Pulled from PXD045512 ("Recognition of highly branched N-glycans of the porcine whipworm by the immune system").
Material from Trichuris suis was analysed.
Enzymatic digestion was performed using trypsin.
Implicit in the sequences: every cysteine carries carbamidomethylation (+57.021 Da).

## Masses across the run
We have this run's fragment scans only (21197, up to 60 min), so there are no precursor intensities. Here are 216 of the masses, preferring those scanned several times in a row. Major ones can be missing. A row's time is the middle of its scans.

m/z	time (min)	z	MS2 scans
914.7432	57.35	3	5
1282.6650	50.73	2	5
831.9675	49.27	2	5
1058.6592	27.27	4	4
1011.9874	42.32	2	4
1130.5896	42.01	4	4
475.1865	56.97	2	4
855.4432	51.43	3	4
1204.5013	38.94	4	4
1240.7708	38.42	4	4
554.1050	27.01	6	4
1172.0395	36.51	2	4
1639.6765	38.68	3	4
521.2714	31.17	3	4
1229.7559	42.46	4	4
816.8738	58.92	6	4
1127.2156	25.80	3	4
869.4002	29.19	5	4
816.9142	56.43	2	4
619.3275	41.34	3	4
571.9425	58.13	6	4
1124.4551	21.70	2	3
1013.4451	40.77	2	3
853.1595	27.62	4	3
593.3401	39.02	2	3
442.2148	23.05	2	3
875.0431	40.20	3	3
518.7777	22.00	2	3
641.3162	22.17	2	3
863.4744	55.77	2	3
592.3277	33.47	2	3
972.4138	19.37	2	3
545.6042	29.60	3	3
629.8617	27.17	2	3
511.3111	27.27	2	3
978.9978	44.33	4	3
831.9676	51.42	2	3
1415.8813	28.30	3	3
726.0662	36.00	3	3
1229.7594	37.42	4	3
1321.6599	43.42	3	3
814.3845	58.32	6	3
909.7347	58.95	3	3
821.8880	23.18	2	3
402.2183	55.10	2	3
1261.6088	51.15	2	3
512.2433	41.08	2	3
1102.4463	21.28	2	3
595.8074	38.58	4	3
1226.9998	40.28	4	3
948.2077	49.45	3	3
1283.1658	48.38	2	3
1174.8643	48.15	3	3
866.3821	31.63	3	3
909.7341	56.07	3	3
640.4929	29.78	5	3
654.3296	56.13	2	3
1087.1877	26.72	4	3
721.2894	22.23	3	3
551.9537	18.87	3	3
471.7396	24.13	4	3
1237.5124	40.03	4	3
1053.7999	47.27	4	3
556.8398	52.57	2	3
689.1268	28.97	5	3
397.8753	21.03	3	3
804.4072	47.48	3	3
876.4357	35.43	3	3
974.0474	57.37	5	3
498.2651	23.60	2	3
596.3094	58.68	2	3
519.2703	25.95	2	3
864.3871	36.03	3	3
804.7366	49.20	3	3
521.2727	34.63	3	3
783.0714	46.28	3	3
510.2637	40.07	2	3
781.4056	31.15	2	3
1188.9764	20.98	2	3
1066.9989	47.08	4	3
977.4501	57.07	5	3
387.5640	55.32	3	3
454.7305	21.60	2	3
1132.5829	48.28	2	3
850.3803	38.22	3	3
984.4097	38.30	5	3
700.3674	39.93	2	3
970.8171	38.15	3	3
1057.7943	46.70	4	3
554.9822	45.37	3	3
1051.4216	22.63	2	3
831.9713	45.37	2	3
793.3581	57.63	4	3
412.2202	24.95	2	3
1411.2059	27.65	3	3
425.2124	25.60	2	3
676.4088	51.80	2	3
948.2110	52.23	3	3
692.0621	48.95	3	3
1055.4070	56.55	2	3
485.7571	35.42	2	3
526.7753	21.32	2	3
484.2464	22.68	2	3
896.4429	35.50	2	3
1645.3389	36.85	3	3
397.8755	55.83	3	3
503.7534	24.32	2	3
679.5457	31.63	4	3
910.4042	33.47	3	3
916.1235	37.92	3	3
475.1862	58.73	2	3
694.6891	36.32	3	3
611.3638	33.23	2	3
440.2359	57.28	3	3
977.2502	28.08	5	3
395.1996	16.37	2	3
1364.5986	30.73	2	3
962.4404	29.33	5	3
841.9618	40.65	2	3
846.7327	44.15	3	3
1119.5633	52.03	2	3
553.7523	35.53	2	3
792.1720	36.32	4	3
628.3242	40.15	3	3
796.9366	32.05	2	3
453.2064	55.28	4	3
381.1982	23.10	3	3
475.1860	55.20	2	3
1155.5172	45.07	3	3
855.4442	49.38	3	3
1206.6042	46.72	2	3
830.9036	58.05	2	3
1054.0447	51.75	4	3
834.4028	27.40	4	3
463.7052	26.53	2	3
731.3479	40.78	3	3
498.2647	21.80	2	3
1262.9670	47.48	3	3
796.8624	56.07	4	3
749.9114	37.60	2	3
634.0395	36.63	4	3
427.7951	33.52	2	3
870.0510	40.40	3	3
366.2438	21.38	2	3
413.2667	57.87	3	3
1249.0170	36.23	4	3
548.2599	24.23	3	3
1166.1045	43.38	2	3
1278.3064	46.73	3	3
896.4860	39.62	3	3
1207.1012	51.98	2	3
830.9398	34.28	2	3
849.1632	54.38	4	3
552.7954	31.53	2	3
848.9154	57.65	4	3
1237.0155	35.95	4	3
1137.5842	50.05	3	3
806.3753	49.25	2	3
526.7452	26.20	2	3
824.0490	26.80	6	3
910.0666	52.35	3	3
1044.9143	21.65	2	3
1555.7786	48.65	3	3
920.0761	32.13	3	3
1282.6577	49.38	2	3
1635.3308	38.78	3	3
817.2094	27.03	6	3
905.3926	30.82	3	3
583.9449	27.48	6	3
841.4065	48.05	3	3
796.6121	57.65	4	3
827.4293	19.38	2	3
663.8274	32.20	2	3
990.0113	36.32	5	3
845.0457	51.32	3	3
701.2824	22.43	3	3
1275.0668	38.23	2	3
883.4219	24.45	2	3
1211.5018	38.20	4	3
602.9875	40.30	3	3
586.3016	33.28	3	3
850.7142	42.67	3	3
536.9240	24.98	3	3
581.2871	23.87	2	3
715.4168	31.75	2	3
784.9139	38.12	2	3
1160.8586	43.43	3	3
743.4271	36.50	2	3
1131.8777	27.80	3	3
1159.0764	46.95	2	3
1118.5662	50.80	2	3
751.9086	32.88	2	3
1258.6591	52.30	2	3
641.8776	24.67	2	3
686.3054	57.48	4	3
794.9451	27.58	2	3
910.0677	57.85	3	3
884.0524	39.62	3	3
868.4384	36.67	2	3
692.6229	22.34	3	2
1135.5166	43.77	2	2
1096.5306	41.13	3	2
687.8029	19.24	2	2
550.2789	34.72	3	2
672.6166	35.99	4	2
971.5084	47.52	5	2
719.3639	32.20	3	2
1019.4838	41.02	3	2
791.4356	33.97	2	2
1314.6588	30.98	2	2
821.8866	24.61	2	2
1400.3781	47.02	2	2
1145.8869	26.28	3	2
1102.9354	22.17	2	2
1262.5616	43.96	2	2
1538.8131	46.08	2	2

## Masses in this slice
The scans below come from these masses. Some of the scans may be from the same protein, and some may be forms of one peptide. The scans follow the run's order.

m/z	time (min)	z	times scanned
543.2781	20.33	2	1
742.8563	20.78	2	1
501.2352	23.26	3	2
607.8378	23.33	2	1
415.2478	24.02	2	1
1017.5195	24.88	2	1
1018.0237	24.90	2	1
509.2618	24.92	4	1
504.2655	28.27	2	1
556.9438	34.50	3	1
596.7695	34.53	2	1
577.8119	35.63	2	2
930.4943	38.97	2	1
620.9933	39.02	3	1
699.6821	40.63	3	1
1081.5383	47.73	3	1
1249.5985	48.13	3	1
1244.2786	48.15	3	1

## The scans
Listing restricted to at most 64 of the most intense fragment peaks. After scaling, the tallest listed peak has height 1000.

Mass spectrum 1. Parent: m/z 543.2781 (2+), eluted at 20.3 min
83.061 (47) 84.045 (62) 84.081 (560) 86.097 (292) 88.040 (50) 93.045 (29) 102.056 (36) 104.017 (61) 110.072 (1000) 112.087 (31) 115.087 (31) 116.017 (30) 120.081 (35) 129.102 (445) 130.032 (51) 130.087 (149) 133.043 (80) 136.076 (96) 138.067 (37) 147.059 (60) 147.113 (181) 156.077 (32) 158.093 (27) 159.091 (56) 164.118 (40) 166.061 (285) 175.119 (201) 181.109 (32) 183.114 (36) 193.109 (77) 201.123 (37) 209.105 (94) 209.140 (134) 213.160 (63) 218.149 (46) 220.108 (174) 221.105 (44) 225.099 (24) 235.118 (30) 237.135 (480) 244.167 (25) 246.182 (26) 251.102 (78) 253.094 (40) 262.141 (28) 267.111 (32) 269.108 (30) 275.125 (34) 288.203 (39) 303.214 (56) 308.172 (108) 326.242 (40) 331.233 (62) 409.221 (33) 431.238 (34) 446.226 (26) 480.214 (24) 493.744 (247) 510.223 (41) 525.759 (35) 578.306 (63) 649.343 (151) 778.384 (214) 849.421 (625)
Ions assigned:
m/z 84.045: imm E-H2O
m/z 102.056: imm E
m/z 110.072: imm H
m/z 112.087: imm R-NH3
m/z 120.081: imm F
m/z 158.093: y1-NH3
m/z 175.119: y1
m/z 181.109: int HA-CO
m/z 209.105: int HA
m/z 209.140: a2
m/z 237.135: b2
m/z 308.172: b3
m/z 431.238: y4
m/z 493.744: y9^2
m/z 578.306: y5
m/z 649.343: y6
m/z 778.384: y7
m/z 849.421: y8
Possible sequences:
  VHAEAFAGQR	0.99
From: Hypoxia up-regulated protein 1 (M514_01595, A0A085NAV2)

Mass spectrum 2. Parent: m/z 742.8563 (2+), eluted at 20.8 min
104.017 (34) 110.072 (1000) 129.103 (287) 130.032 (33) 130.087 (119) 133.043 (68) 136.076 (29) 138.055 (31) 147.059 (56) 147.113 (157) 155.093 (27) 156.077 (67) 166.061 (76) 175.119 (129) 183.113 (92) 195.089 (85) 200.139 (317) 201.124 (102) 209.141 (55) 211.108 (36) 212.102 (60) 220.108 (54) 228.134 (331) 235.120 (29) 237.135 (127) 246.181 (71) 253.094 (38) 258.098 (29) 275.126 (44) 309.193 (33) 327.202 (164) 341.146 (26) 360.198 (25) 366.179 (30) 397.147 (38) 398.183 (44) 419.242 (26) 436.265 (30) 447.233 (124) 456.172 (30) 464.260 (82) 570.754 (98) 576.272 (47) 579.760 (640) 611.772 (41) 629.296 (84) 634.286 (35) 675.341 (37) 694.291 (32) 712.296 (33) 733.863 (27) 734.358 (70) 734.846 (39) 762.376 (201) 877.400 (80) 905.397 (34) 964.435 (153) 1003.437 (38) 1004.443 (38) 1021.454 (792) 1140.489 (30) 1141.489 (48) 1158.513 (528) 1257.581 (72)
Ions assigned:
m/z 110.072: imm H
m/z 175.119: y1
m/z 195.089: int HG
m/z 200.139: a2
m/z 209.141: int VH-CO
m/z 211.108: b2-NH3
m/z 228.134: b2
m/z 237.135: int VH
m/z 309.193: b3-H2O
m/z 327.202: b3
m/z 360.198: y3
m/z 397.147: int HGSD
m/z 436.265: a4
m/z 447.233: y4
m/z 464.260: b4
m/z 570.754: y11-H2O^2
m/z 576.272: y5
m/z 579.760: y11^2
m/z 629.296: y12^2
m/z 675.341: y6
m/z 762.376: y7
m/z 877.400: y8
m/z 964.435: y9
m/z 1003.437: y10-H2O
m/z 1004.443: y10-H2O isotope
m/z 1021.454: y10
m/z 1141.489: y11-NH3
m/z 1158.513: y11
m/z 1257.581: y12
Possible sequences:
  NLVHGSDSVESANR	0.99
From: Nucleoside diphosphate kinase (M513_01706, A0A085NSC3)

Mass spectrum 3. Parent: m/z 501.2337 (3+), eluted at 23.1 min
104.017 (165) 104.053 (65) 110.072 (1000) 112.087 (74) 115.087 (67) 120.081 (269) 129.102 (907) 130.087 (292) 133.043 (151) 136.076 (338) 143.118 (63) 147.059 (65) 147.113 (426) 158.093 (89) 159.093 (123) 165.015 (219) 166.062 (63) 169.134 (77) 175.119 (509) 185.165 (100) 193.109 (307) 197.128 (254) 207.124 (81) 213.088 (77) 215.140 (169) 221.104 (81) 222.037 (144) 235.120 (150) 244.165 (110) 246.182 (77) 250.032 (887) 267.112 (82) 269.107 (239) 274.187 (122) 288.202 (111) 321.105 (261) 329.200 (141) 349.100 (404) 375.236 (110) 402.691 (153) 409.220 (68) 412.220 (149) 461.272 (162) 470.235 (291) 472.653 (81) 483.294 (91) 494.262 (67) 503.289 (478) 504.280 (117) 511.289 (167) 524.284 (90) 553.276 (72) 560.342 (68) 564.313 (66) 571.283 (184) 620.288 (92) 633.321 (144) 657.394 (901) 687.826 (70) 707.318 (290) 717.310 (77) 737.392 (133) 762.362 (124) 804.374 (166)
Ions assigned: none
Possible sequences: unidentified

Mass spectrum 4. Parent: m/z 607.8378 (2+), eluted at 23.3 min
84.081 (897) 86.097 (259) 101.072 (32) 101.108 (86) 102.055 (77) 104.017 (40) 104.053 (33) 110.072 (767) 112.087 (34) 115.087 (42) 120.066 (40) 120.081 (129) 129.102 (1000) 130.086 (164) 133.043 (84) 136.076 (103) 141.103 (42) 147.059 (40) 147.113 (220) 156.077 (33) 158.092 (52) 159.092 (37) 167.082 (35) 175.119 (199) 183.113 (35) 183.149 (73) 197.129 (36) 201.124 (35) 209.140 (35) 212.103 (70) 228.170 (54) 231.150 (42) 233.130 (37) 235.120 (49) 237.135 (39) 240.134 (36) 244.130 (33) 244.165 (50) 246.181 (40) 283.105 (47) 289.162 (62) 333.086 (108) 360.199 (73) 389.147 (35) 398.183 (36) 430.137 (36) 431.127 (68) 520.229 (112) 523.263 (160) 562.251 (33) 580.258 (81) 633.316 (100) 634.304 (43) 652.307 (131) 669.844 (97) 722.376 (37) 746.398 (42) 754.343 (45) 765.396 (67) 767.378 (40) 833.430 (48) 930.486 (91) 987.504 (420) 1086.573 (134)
Ions assigned:
m/z 84.081: imm K-NH3
m/z 86.097: imm L/I
m/z 101.108: a1
m/z 112.087: imm R-NH3
m/z 133.043: imm C(cam)
m/z 158.092: y1-NH3
m/z 175.119: y1
m/z 228.170: b2
m/z 289.162: y2
m/z 520.229: y4
m/z 633.316: y5
m/z 746.398: y6
m/z 833.430: y7
m/z 930.486: y8
m/z 987.504: y9
m/z 1086.573: y10
Possible sequences:
  KVGPSLIACNR	0.98
From: Abnormal cell migration protein 18-like fibronectin type I domain-containing protein (M513_05417, A0A085M916)

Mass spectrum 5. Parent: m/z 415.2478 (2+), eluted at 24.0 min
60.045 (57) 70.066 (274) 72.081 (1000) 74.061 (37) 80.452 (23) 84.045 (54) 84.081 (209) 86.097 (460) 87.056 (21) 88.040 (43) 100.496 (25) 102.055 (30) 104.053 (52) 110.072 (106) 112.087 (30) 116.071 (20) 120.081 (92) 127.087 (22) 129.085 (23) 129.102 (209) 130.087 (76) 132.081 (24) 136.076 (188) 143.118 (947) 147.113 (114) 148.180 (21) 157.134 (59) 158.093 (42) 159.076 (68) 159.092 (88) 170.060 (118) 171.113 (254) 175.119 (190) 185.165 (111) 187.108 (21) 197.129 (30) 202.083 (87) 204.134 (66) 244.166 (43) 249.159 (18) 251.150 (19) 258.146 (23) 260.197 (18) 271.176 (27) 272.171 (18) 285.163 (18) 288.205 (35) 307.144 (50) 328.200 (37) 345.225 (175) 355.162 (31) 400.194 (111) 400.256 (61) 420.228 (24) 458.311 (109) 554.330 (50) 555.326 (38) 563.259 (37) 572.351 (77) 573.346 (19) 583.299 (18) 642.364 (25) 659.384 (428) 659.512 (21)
Ions assigned:
m/z 60.045: imm S
m/z 72.081: imm V
m/z 86.097: imm L/I
m/z 87.056: imm N
m/z 112.087: imm R-NH3
m/z 143.118: a2
m/z 158.093: y1-NH3
m/z 171.113: b2
m/z 175.119: y1
m/z 187.108: int VS
m/z 202.083: int SN
m/z 258.146: b3
m/z 271.176: y2-NH3
m/z 288.205: y2
m/z 328.200: y3-NH3
m/z 345.225: y3
m/z 355.162: b4-NH3
m/z 458.311: y4
m/z 555.326: y5-NH3
m/z 572.351: y5
m/z 642.364: y6-NH3
m/z 659.384: y6
Possible sequences:
  AVSNLGLR	0.99
From: Abnormal cell migration protein 18-like fibronectin type I domain-containing protein (M513_05417, A0A085M916)

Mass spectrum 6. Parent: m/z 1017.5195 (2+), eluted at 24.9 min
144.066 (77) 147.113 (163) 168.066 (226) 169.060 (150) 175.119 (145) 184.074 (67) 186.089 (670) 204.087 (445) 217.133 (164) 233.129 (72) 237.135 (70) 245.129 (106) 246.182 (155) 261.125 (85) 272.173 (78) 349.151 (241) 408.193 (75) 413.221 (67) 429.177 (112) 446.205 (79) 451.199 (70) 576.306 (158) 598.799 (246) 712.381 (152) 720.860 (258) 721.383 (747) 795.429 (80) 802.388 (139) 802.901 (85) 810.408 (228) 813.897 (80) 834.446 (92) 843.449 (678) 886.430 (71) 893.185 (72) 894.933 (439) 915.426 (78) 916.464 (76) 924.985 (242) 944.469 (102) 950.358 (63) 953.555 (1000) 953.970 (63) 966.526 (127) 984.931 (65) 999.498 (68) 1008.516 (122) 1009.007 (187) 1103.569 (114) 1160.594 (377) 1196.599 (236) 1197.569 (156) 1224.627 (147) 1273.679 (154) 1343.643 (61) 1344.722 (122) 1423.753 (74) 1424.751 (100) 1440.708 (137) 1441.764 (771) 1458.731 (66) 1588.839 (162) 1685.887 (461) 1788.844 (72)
Ions assigned:
m/z 147.113: y1
m/z 169.060: b2-NH3
m/z 186.089: b2
m/z 217.133: int PF-CO
m/z 233.129: int YP-CO
m/z 245.129: int PF
m/z 246.182: y2
m/z 261.125: int YP
m/z 349.151: b3
m/z 408.193: int YPF
m/z 413.221: int PFPA
m/z 429.177: b4-NH3
m/z 446.205: b4
m/z 576.306: y6
m/z 712.381: y14-H2O^2
m/z 720.860: b13-H2O^2
m/z 721.383: y14^2
m/z 810.408: y8
m/z 834.446: y16-H2O^2
m/z 843.449: y16^2
m/z 886.430: b17-NH3^2
m/z 894.933: b17^2
m/z 916.464: y17-NH3^2
m/z 924.985: y17^2
m/z 944.469: b18^2
m/z 966.526: y9
m/z 1008.516: p-H2O^2
m/z 1009.007: p-NH3^2
m/z 1103.569: y10
m/z 1160.594: y11
m/z 1224.627: b11
m/z 1273.679: y12
m/z 1344.722: y13
m/z 1423.753: y14-H2O
m/z 1424.751: y14-NH3
m/z 1441.764: y14
m/z 1458.731: b13
m/z 1588.839: y15
m/z 1685.887: y16
m/z 1788.844: b17
Possible sequences:
  GQYPFPALGHRPHGGTDVK	0.99
From: Phospholipase B-like (M513_01416, A0A085NRS0)

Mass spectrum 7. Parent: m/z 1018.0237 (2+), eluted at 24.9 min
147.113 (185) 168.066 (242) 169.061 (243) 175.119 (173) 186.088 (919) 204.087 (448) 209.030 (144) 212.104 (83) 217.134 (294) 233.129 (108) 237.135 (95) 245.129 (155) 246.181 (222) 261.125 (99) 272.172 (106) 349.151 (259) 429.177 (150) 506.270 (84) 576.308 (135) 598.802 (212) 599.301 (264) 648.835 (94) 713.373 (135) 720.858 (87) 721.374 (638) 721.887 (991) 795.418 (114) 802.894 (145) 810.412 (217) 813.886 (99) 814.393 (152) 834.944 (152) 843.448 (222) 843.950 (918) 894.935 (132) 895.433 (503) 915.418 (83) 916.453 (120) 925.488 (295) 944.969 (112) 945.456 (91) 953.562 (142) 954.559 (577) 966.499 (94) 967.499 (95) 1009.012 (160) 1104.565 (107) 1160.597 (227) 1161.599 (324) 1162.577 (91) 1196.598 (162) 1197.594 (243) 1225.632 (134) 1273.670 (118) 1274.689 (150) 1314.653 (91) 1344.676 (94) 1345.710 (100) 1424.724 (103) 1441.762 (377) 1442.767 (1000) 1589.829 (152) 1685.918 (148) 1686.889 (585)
Ions assigned:
m/z 147.113: y1
m/z 169.061: b2-NH3
m/z 186.088: b2
m/z 246.181: y2
m/z 349.151: b3
m/z 429.177: b4-NH3
m/z 576.308: y6
m/z 720.858: b13-H2O^2
m/z 721.374: y14^2
m/z 810.412: y8
m/z 834.944: y16-NH3^2
m/z 843.448: y16^2
m/z 843.950: y16^2 isotope
m/z 894.935: b17^2
m/z 895.433: b17^2 isotope
m/z 916.453: y17-NH3^2
m/z 966.499: y9
m/z 967.499: y9 isotope
m/z 1009.012: p-NH3^2
m/z 1160.597: y11
m/z 1161.599: y11 isotope
m/z 1273.670: y12
m/z 1424.724: y14-NH3
m/z 1441.762: y14
m/z 1442.767: y14 isotope
m/z 1685.918: y16
Possible sequences:
  GQYPFPALGHRPHGGTDVK via the M+1 peak	0.99
From: Phospholipase B-like (M513_01416, A0A085NRS0)

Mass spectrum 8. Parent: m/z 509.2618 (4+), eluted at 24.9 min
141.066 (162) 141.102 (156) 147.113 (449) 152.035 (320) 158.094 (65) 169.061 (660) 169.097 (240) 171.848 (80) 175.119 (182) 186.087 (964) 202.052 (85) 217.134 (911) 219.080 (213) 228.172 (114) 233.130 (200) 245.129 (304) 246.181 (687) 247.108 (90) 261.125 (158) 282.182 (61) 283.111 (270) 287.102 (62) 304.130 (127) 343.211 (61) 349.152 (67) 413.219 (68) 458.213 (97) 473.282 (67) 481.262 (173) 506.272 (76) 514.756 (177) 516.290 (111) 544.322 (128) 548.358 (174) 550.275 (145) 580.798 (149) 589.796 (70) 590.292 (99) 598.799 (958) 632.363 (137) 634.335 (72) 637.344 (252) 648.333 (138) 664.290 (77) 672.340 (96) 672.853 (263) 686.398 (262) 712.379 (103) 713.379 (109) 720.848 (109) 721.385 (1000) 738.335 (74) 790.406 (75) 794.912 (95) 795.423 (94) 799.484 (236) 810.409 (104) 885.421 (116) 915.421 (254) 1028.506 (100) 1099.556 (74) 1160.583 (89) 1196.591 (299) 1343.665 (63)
The same neutral mass as scan 6, at another charge and at about the same time. The peaks in common include that scan's b2, b3, y1, y2, y8, y11 and y14^2.
Ions assigned:
m/z 147.113: y1
m/z 158.094: a2
m/z 169.061: b2-NH3
m/z 186.087: b2
m/z 228.172: y2-H2O
m/z 246.181: y2
m/z 282.182: int PAL
m/z 349.152: b3
m/z 413.219: int PFPA
m/z 481.262: y14^3
m/z 580.798: y11^2
m/z 632.363: int PALGHR
m/z 637.344: y12^2
m/z 672.853: y13^2
m/z 712.379: y14-H2O^2
m/z 721.385: y14^2
m/z 794.912: y15^2
m/z 810.409: y8
m/z 1160.583: y11
Possible sequences:
  GQYPFPALGHRPHGGTDVK	0.99
From: Phospholipase B-like (M513_01416, A0A085NRS0)

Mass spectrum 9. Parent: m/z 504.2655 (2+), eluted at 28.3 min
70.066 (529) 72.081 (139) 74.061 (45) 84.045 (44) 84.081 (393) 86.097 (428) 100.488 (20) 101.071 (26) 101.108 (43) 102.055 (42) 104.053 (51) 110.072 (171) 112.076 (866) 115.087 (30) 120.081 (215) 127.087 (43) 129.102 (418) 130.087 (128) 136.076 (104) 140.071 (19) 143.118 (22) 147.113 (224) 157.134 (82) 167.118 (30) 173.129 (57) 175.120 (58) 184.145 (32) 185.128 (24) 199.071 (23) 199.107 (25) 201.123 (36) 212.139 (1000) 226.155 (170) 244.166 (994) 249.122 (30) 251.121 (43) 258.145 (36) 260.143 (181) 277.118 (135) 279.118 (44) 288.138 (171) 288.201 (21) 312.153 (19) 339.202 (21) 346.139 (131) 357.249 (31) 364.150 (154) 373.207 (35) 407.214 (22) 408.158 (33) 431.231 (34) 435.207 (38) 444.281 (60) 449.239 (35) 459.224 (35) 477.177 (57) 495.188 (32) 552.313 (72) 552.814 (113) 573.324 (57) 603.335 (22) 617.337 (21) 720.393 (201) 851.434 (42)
Ions assigned: none
Possible sequences: unknown

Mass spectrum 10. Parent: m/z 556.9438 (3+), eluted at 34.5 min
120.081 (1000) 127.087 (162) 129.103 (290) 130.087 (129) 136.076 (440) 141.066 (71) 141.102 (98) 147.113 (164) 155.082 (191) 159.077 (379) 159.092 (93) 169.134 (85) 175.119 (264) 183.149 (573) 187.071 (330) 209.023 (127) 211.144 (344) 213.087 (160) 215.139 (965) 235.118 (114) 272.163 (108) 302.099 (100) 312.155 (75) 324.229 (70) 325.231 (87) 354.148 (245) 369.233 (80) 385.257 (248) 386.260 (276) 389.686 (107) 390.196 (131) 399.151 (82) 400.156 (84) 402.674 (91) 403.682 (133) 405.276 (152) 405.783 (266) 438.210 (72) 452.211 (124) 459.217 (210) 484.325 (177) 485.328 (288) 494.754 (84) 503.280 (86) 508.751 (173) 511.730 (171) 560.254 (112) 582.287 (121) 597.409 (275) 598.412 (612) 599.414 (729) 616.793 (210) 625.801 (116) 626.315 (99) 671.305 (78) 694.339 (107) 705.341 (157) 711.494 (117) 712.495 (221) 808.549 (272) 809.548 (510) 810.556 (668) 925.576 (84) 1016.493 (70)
Ions assigned:
m/z 120.081: imm F
m/z 136.076: imm Y
m/z 183.149: a2
m/z 211.144: b2
m/z 215.139: y2
m/z 272.163: y3
m/z 312.155: int PDV
m/z 459.217: b8^2
m/z 508.751: b9^2
m/z 582.287: b10^2
m/z 616.793: b11-H2O^2
m/z 625.801: b11^2
m/z 705.341: b6
m/z 1016.493: b9
Possible sequences:
  LPHYGHPDVFSFGPV	0.99
From: Phospholipase B-like (M513_01416, A0A085NRS0)

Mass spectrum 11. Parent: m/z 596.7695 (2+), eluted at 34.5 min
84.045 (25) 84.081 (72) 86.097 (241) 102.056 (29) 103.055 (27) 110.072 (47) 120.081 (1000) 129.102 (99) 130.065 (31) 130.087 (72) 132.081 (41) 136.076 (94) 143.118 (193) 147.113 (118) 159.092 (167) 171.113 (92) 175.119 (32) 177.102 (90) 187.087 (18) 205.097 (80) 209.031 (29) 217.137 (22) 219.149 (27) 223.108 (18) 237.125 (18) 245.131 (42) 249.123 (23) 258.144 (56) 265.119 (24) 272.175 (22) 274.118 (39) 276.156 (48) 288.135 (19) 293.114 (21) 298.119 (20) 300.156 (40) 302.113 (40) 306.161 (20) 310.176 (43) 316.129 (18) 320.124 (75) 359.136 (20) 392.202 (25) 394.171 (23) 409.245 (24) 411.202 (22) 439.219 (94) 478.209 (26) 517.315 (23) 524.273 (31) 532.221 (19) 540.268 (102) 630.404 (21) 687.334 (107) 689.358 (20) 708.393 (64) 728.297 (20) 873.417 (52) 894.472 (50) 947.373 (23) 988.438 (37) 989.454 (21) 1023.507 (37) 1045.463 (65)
Ions assigned:
m/z 84.045: imm E-H2O
m/z 84.081: imm K-NH3
m/z 102.056: imm E
m/z 120.081: imm F
m/z 129.102: y1-H2O
m/z 130.087: y1-NH3
m/z 136.076: imm Y
m/z 147.113: y1
m/z 159.092: imm W
m/z 177.102: a2
m/z 187.087: b2-H2O
m/z 205.097: b2
m/z 237.125: int TY-CO
m/z 249.123: int FT
m/z 258.144: y2-H2O
m/z 265.119: int TY
m/z 276.156: y2
m/z 293.114: int YE
m/z 302.113: b3-H2O
m/z 320.124: b3
m/z 359.136: int GDW
m/z 439.219: y3
m/z 540.268: y4
m/z 687.334: y5
m/z 873.417: y6
m/z 988.438: y7
m/z 1045.463: y8
Possible sequences:
  FGDWFTYEK	0.99
From: Phospholipase B-like (M513_01416, A0A085NRS0)

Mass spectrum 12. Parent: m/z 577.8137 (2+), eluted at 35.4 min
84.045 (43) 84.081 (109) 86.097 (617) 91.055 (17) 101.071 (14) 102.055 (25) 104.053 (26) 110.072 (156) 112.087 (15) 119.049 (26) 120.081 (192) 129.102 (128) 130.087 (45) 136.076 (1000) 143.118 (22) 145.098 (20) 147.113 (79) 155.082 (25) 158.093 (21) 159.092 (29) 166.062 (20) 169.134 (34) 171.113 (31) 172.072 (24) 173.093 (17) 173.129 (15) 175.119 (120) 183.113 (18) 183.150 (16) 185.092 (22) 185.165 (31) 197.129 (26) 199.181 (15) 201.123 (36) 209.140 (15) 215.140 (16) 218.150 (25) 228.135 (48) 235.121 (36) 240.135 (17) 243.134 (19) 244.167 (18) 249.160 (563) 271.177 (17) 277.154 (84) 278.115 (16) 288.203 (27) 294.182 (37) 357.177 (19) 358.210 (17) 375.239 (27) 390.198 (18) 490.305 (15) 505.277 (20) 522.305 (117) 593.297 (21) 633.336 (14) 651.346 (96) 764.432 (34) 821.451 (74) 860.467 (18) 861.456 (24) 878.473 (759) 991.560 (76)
Ions assigned:
m/z 84.045: imm E-H2O
m/z 86.097: imm L/I
m/z 102.055: imm E
m/z 112.087: imm R-NH3
m/z 120.081: imm F
m/z 136.076: imm Y
m/z 143.118: int LG-CO
m/z 158.093: y1-NH3
m/z 171.113: int LG
m/z 173.129: int SL-CO
m/z 175.119: y1
m/z 183.113: int SL-H2O
m/z 201.123: int SL
m/z 215.140: int LE-CO
m/z 228.135: int LGG
m/z 243.134: int LE
m/z 249.160: a2
m/z 271.177: y2-NH3
m/z 277.154: b2
m/z 288.203: y2
m/z 357.177: int GGLE
m/z 358.210: y3-NH3
m/z 375.239: y3
m/z 505.277: y4-NH3
m/z 522.305: y4
m/z 651.346: y5
m/z 764.432: y6
m/z 821.451: y7
m/z 860.467: y8-H2O
m/z 861.456: y8-NH3
m/z 878.473: y8
m/z 991.560: y9
Possible sequences:
  YLGGLEFSLR	0.99
From: Hypoxia up-regulated protein 1 (M514_01595, A0A085NAV2)

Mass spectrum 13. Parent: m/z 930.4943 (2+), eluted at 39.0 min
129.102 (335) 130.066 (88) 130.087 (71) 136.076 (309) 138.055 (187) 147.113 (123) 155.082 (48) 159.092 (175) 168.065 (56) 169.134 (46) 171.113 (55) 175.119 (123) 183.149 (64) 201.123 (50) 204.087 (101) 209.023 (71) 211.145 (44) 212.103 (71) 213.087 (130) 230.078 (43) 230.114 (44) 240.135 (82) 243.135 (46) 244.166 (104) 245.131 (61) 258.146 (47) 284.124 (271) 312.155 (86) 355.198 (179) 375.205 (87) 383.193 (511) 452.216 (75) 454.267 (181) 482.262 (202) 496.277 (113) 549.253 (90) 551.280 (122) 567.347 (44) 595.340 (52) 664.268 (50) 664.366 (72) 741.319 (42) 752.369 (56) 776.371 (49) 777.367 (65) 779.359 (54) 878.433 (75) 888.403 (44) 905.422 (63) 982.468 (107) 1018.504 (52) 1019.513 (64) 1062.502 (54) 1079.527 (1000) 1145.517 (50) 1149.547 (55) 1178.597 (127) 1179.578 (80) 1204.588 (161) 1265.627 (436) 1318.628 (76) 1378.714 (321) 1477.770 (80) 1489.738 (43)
Ions assigned:
m/z 169.134: a2
m/z 171.113: int AV
m/z 175.119: y1
m/z 201.123: int IS
m/z 213.087: int PD
m/z 284.124: int PDA
m/z 312.155: b3
m/z 355.198: a4
m/z 383.193: b4
m/z 454.267: a5
m/z 482.262: b5
m/z 496.277: int PDAVI
m/z 567.347: a6
m/z 595.340: b6
m/z 664.366: b7-H2O
m/z 982.468: y8
m/z 1062.502: y9-NH3
m/z 1079.527: y9
m/z 1178.597: y10
m/z 1265.627: y11
m/z 1378.714: y12
m/z 1477.770: y13
Possible sequences:
  VPDAVISVPAFFNQAER	0.90
From: Hypoxia up-regulated protein 1 (M514_01595, A0A085NAV2)

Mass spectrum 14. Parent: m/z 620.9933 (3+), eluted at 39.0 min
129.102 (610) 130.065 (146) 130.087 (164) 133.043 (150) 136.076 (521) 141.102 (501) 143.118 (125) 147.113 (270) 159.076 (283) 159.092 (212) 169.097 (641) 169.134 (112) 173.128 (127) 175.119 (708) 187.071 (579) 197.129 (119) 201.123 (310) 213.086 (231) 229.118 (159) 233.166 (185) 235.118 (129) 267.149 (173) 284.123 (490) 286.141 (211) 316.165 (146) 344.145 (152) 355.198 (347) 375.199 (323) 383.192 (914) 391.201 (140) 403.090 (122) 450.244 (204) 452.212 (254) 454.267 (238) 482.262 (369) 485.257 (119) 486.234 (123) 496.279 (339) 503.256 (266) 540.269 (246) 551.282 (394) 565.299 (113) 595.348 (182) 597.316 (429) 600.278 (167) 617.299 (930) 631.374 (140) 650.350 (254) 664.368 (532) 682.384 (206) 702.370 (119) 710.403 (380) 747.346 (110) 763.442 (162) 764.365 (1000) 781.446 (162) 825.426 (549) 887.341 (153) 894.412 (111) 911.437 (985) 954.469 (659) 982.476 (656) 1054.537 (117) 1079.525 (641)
Ions assigned:
m/z 141.102: int PA-CO
m/z 159.076: int DA-CO
m/z 169.097: int PA
m/z 169.134: a2
m/z 173.128: int IS-CO
m/z 175.119: y1
m/z 187.071: int DA
m/z 197.129: b2
m/z 201.123: int IS
m/z 213.086: int PD
m/z 284.123: int PDA
m/z 286.141: int DAV
m/z 316.165: int PAF
m/z 355.198: a4
m/z 375.199: y3
m/z 383.192: b4
m/z 454.267: a5
m/z 482.262: b5
m/z 486.234: y4-NH3
m/z 496.279: int PDAVI
m/z 503.256: y4
m/z 540.269: y9^2
m/z 595.348: b6
m/z 600.278: y5-NH3
m/z 617.299: y5
m/z 664.368: b7-H2O
m/z 682.384: b7
m/z 747.346: y6-NH3
m/z 763.442: b8-H2O
m/z 764.365: y6
m/z 781.446: b8
m/z 894.412: y7-NH3
m/z 911.437: y7
m/z 982.476: y8
m/z 1079.525: y9
Possible sequences:
  VPDAVISVPAFFNQAER via the M+1 peak	0.99
From: Hypoxia up-regulated protein 1 (M514_01595, A0A085NAV2)

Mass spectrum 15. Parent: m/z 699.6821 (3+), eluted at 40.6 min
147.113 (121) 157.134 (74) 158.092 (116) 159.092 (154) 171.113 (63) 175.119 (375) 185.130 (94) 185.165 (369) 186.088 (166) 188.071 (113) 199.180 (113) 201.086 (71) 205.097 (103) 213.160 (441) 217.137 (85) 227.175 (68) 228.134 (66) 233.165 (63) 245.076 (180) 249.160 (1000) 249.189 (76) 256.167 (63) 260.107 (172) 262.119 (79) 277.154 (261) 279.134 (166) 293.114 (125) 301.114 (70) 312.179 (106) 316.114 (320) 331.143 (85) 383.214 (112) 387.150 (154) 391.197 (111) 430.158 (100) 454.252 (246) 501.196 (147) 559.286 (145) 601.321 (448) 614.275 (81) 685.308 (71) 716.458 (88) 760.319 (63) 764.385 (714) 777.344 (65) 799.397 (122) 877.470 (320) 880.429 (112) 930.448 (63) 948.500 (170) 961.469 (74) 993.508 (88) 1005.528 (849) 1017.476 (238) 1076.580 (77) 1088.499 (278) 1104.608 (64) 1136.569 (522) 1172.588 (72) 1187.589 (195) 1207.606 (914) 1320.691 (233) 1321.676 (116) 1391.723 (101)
Ions assigned:
m/z 157.134: int AI-CO
m/z 158.092: y1-NH3
m/z 175.119: y1
m/z 185.130: int AI
m/z 186.088: int NA
m/z 201.086: int EA
m/z 228.134: int LN
m/z 245.076: int DE
m/z 249.160: a2
m/z 256.167: int AIA
m/z 260.107: int AMG
m/z 277.154: b2
m/z 301.114: int NAD
m/z 312.179: y2
m/z 316.114: int ADE
m/z 331.143: int AMGA
m/z 383.214: y3
m/z 387.150: int ADEA
m/z 391.197: b3
m/z 430.158: int NADE
m/z 454.252: y4
m/z 601.321: y5
m/z 760.319: b7-NH3
m/z 764.385: y6
m/z 777.344: b7
m/z 877.470: y7
m/z 948.500: y8
m/z 961.469: b9
m/z 1005.528: y9
m/z 1136.569: y10
m/z 1207.606: y11
m/z 1320.691: y12
m/z 1391.723: y13
Possible sequences:
  YLNADEAIAMGAIYFAAHR	0.99
From: Hypoxia up-regulated protein 1 (M514_01595, A0A085NAV2)

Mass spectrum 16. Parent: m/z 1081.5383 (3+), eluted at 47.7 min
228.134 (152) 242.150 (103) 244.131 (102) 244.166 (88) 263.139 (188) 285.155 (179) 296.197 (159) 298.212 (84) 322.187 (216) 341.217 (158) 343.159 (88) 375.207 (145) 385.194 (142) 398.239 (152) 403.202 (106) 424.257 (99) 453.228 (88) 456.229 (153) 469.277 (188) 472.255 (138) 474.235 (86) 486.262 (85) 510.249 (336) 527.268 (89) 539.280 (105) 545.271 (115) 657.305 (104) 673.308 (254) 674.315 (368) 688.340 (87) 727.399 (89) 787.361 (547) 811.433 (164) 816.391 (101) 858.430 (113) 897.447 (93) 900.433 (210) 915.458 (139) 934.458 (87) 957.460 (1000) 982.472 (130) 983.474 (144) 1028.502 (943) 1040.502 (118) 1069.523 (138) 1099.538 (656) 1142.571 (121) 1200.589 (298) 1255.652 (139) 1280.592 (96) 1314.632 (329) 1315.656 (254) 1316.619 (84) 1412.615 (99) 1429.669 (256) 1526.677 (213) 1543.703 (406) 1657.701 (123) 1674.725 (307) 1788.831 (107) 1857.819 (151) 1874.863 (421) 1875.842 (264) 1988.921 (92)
Ions assigned:
m/z 228.134: int LN
m/z 242.150: int IAG
m/z 244.131: int TAA
m/z 285.155: int GLN
m/z 322.187: y2
m/z 341.217: int LNL
m/z 375.207: a4
m/z 385.194: b4-H2O
m/z 398.239: int GLNL
m/z 403.202: b4
m/z 453.228: y3
m/z 456.229: b5-H2O
m/z 474.235: b5
m/z 510.249: y4
m/z 527.268: b6-H2O
m/z 545.271: b6
m/z 673.308: y5
m/z 674.315: b7
m/z 787.361: y6
m/z 858.430: b9
m/z 897.447: b10-H2O
m/z 900.433: y7
m/z 915.458: b10
m/z 957.460: y8
m/z 1028.502: y9
m/z 1099.538: y10
m/z 1142.571: b12
m/z 1200.589: y11
m/z 1255.652: b13
m/z 1314.632: y12
m/z 1412.615: y13-NH3
m/z 1429.669: y13
m/z 1526.677: y14-NH3
m/z 1543.703: y14
m/z 1657.701: y15-NH3
m/z 1674.725: y15
m/z 1857.819: y17-NH3
m/z 1874.863: y17
Possible sequences:
  AMVTAAEIAGLNLISLMNDNTAAGLNYGMFR	0.99
From: Hypoxia up-regulated protein 1 (M514_01595, A0A085NAV2)

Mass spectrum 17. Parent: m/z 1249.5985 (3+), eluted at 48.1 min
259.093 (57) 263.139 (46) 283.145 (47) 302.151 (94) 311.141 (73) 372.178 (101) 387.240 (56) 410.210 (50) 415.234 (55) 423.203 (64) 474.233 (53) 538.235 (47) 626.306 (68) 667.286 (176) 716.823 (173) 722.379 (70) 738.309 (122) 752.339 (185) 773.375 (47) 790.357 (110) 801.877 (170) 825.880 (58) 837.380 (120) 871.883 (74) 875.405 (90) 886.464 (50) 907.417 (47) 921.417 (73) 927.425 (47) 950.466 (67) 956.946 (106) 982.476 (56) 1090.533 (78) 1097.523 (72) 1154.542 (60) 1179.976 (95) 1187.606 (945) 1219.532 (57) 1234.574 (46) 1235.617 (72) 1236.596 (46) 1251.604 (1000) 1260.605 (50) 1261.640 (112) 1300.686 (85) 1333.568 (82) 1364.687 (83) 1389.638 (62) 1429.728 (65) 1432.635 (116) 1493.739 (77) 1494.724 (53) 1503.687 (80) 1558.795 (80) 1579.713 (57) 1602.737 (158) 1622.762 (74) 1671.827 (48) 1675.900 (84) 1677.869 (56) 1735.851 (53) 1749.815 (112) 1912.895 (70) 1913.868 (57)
Ions assigned:
m/z 259.093: int EE
m/z 263.139: int YV
m/z 283.145: int FY-CO
m/z 302.151: int PGF
m/z 311.141: int FY
m/z 372.178: int LEE
m/z 410.210: int VFY
m/z 415.234: int IPGF
m/z 423.203: y3
m/z 474.233: y4-CH4SO
m/z 538.235: y4
m/z 626.306: y11^2
m/z 738.309: y6
m/z 752.339: b13^2
m/z 773.375: y7-CH4SO
m/z 801.877: b14^2
m/z 837.380: y7
m/z 875.405: b15^2
m/z 886.464: y8-CH4SO
m/z 950.466: y8
m/z 956.946: b16^2
m/z 1097.523: b10
m/z 1154.542: y10
m/z 1187.606: y11-CH4SO
m/z 1234.574: y11-NH3
m/z 1235.617: y21-NH3^2
m/z 1251.604: y11
m/z 1260.605: b11
m/z 1300.686: y12-CH4SO
m/z 1364.687: y12
m/z 1389.638: b12
m/z 1429.728: y13-CH4SO
m/z 1493.739: y13
m/z 1503.687: b13
m/z 1602.737: b14
m/z 1622.762: y14
m/z 1735.851: y15
m/z 1749.815: b15
m/z 1912.895: b16
Possible sequences:
  AVPTDLTHFDYENVFYVLEEIPGFIVAEDM(+15.99)TR	0.99
From: Phospholipase B-like (M513_01416, A0A085NRS0)

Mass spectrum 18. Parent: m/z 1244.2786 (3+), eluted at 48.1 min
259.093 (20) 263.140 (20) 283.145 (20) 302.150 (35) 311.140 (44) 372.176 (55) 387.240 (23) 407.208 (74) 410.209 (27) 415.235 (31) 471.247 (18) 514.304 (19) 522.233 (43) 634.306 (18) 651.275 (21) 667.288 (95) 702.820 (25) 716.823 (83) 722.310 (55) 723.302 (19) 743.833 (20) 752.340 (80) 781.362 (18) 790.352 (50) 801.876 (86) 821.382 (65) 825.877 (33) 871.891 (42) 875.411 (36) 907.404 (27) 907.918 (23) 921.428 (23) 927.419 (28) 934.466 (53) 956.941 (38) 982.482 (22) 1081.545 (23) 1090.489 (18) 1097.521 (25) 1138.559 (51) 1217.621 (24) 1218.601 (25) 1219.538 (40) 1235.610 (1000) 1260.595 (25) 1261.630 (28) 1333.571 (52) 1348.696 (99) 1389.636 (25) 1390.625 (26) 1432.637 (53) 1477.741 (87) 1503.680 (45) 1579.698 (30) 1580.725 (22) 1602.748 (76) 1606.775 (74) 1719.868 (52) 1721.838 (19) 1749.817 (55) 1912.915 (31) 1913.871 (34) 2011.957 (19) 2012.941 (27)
Compared with scan 17, this peptide measures about 15.96 Da lighter. The peaks in common include scan 17's b12, b13, b13^2, b14, b14^2, b15, b15^2 and b16^2. Shifted by that mass: that scan's y10 to 1138.559, y14 to 1606.775, y15 to 1719.868.
Ions assigned:
m/z 259.093: int EE
m/z 263.140: int YV
m/z 283.145: int FY-CO
m/z 302.150: int PGF
m/z 311.140: int FY
m/z 372.176: int LEE
m/z 407.208: y3
m/z 410.209: int VFY
m/z 415.235: int IPGF
m/z 471.247: int VLEE
m/z 514.304: int PGFIV
m/z 522.233: y4
m/z 651.275: y5
m/z 722.310: y6
m/z 743.833: b13-NH3^2
m/z 752.340: b13^2
m/z 801.876: b14^2
m/z 821.382: y7
m/z 875.411: b15^2
m/z 934.466: y8
m/z 956.941: b16^2
m/z 1081.545: y9
m/z 1097.521: b10
m/z 1138.559: y10
m/z 1235.610: y11
m/z 1260.595: b11
m/z 1348.696: y12
m/z 1389.636: b12
m/z 1477.741: y13
m/z 1503.680: b13
m/z 1602.748: b14
m/z 1606.775: y14
m/z 1719.868: y15
m/z 1749.817: b15
m/z 2011.957: b17
Possible sequences:
  AVPTDLTHFDYENVFYVLEEIPGFIVAEDMTR	0.90
From: Phospholipase B-like (M513_01416, A0A085NRS0)

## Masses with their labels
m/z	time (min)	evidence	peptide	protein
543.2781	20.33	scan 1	VHAEAFAGQR	Hypoxia up-regulated protein 1 (A0A085NAV2)
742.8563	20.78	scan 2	NLVHGSDSVESANR	Nucleoside diphosphate kinase (A0A085NSC3)
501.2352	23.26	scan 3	unknown	-
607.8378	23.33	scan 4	KVGPSLIACNR	Abnormal cell migration protein 18-like fibronectin type I domain-containing protein (A0A085M916)
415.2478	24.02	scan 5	AVSNLGLR	Abnormal cell migration protein 18-like fibronectin type I domain-containing protein (A0A085M916)
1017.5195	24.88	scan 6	GQYPFPALGHRPHGGTDVK	Phospholipase B-like (A0A085NRS0)
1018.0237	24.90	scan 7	GQYPFPALGHRPHGGTDVK via the M+1 peak	Phospholipase B-like (A0A085NRS0)
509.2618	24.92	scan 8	GQYPFPALGHRPHGGTDVK	Phospholipase B-like (A0A085NRS0)
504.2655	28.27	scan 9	unknown	-
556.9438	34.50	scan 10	LPHYGHPDVFSFGPV	Phospholipase B-like (A0A085NRS0)
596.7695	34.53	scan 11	FGDWFTYEK	Phospholipase B-like (A0A085NRS0)
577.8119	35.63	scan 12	YLGGLEFSLR	Hypoxia up-regulated protein 1 (A0A085NAV2)
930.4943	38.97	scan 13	VPDAVISVPAFFNQAER	Hypoxia up-regulated protein 1 (A0A085NAV2)
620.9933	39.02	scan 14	VPDAVISVPAFFNQAER via the M+1 peak	Hypoxia up-regulated protein 1 (A0A085NAV2)
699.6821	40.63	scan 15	YLNADEAIAMGAIYFAAHR	Hypoxia up-regulated protein 1 (A0A085NAV2)
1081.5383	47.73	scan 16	AMVTAAEIAGLNLISLMNDNTAAGLNYGMFR	Hypoxia up-regulated protein 1 (A0A085NAV2)
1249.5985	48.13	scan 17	AVPTDLTHFDYENVFYVLEEIPGFIVAEDM(+15.99)TR	Phospholipase B-like (A0A085NRS0)
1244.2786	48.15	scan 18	AVPTDLTHFDYENVFYVLEEIPGFIVAEDMTR	Phospholipase B-like (A0A085NRS0)

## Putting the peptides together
- Scans 1, 12, 13, 14, 15 and 16: 5 peptides of Hypoxia up-regulated protein 1 (M514_01595, A0A085NAV2). These scans cover residues 160-186, 188-218, 270-279 and 407-425 of its 934 residues.
- Scans 4 and 5: 2 peptides of Abnormal cell migration protein 18-like fibronectin type I domain-containing protein (M513_05417, A0A085M916). These scans cover residues 357-367 and 389-396 of its 398 residues.
- Scans 6, 7, 8, 10, 11, 17 and 18: 4 peptides of Phospholipase B-like (M513_01416, A0A085NRS0). These scans cover residues 304-335, 367-375, 435-453 and 490-504 of its 511 residues.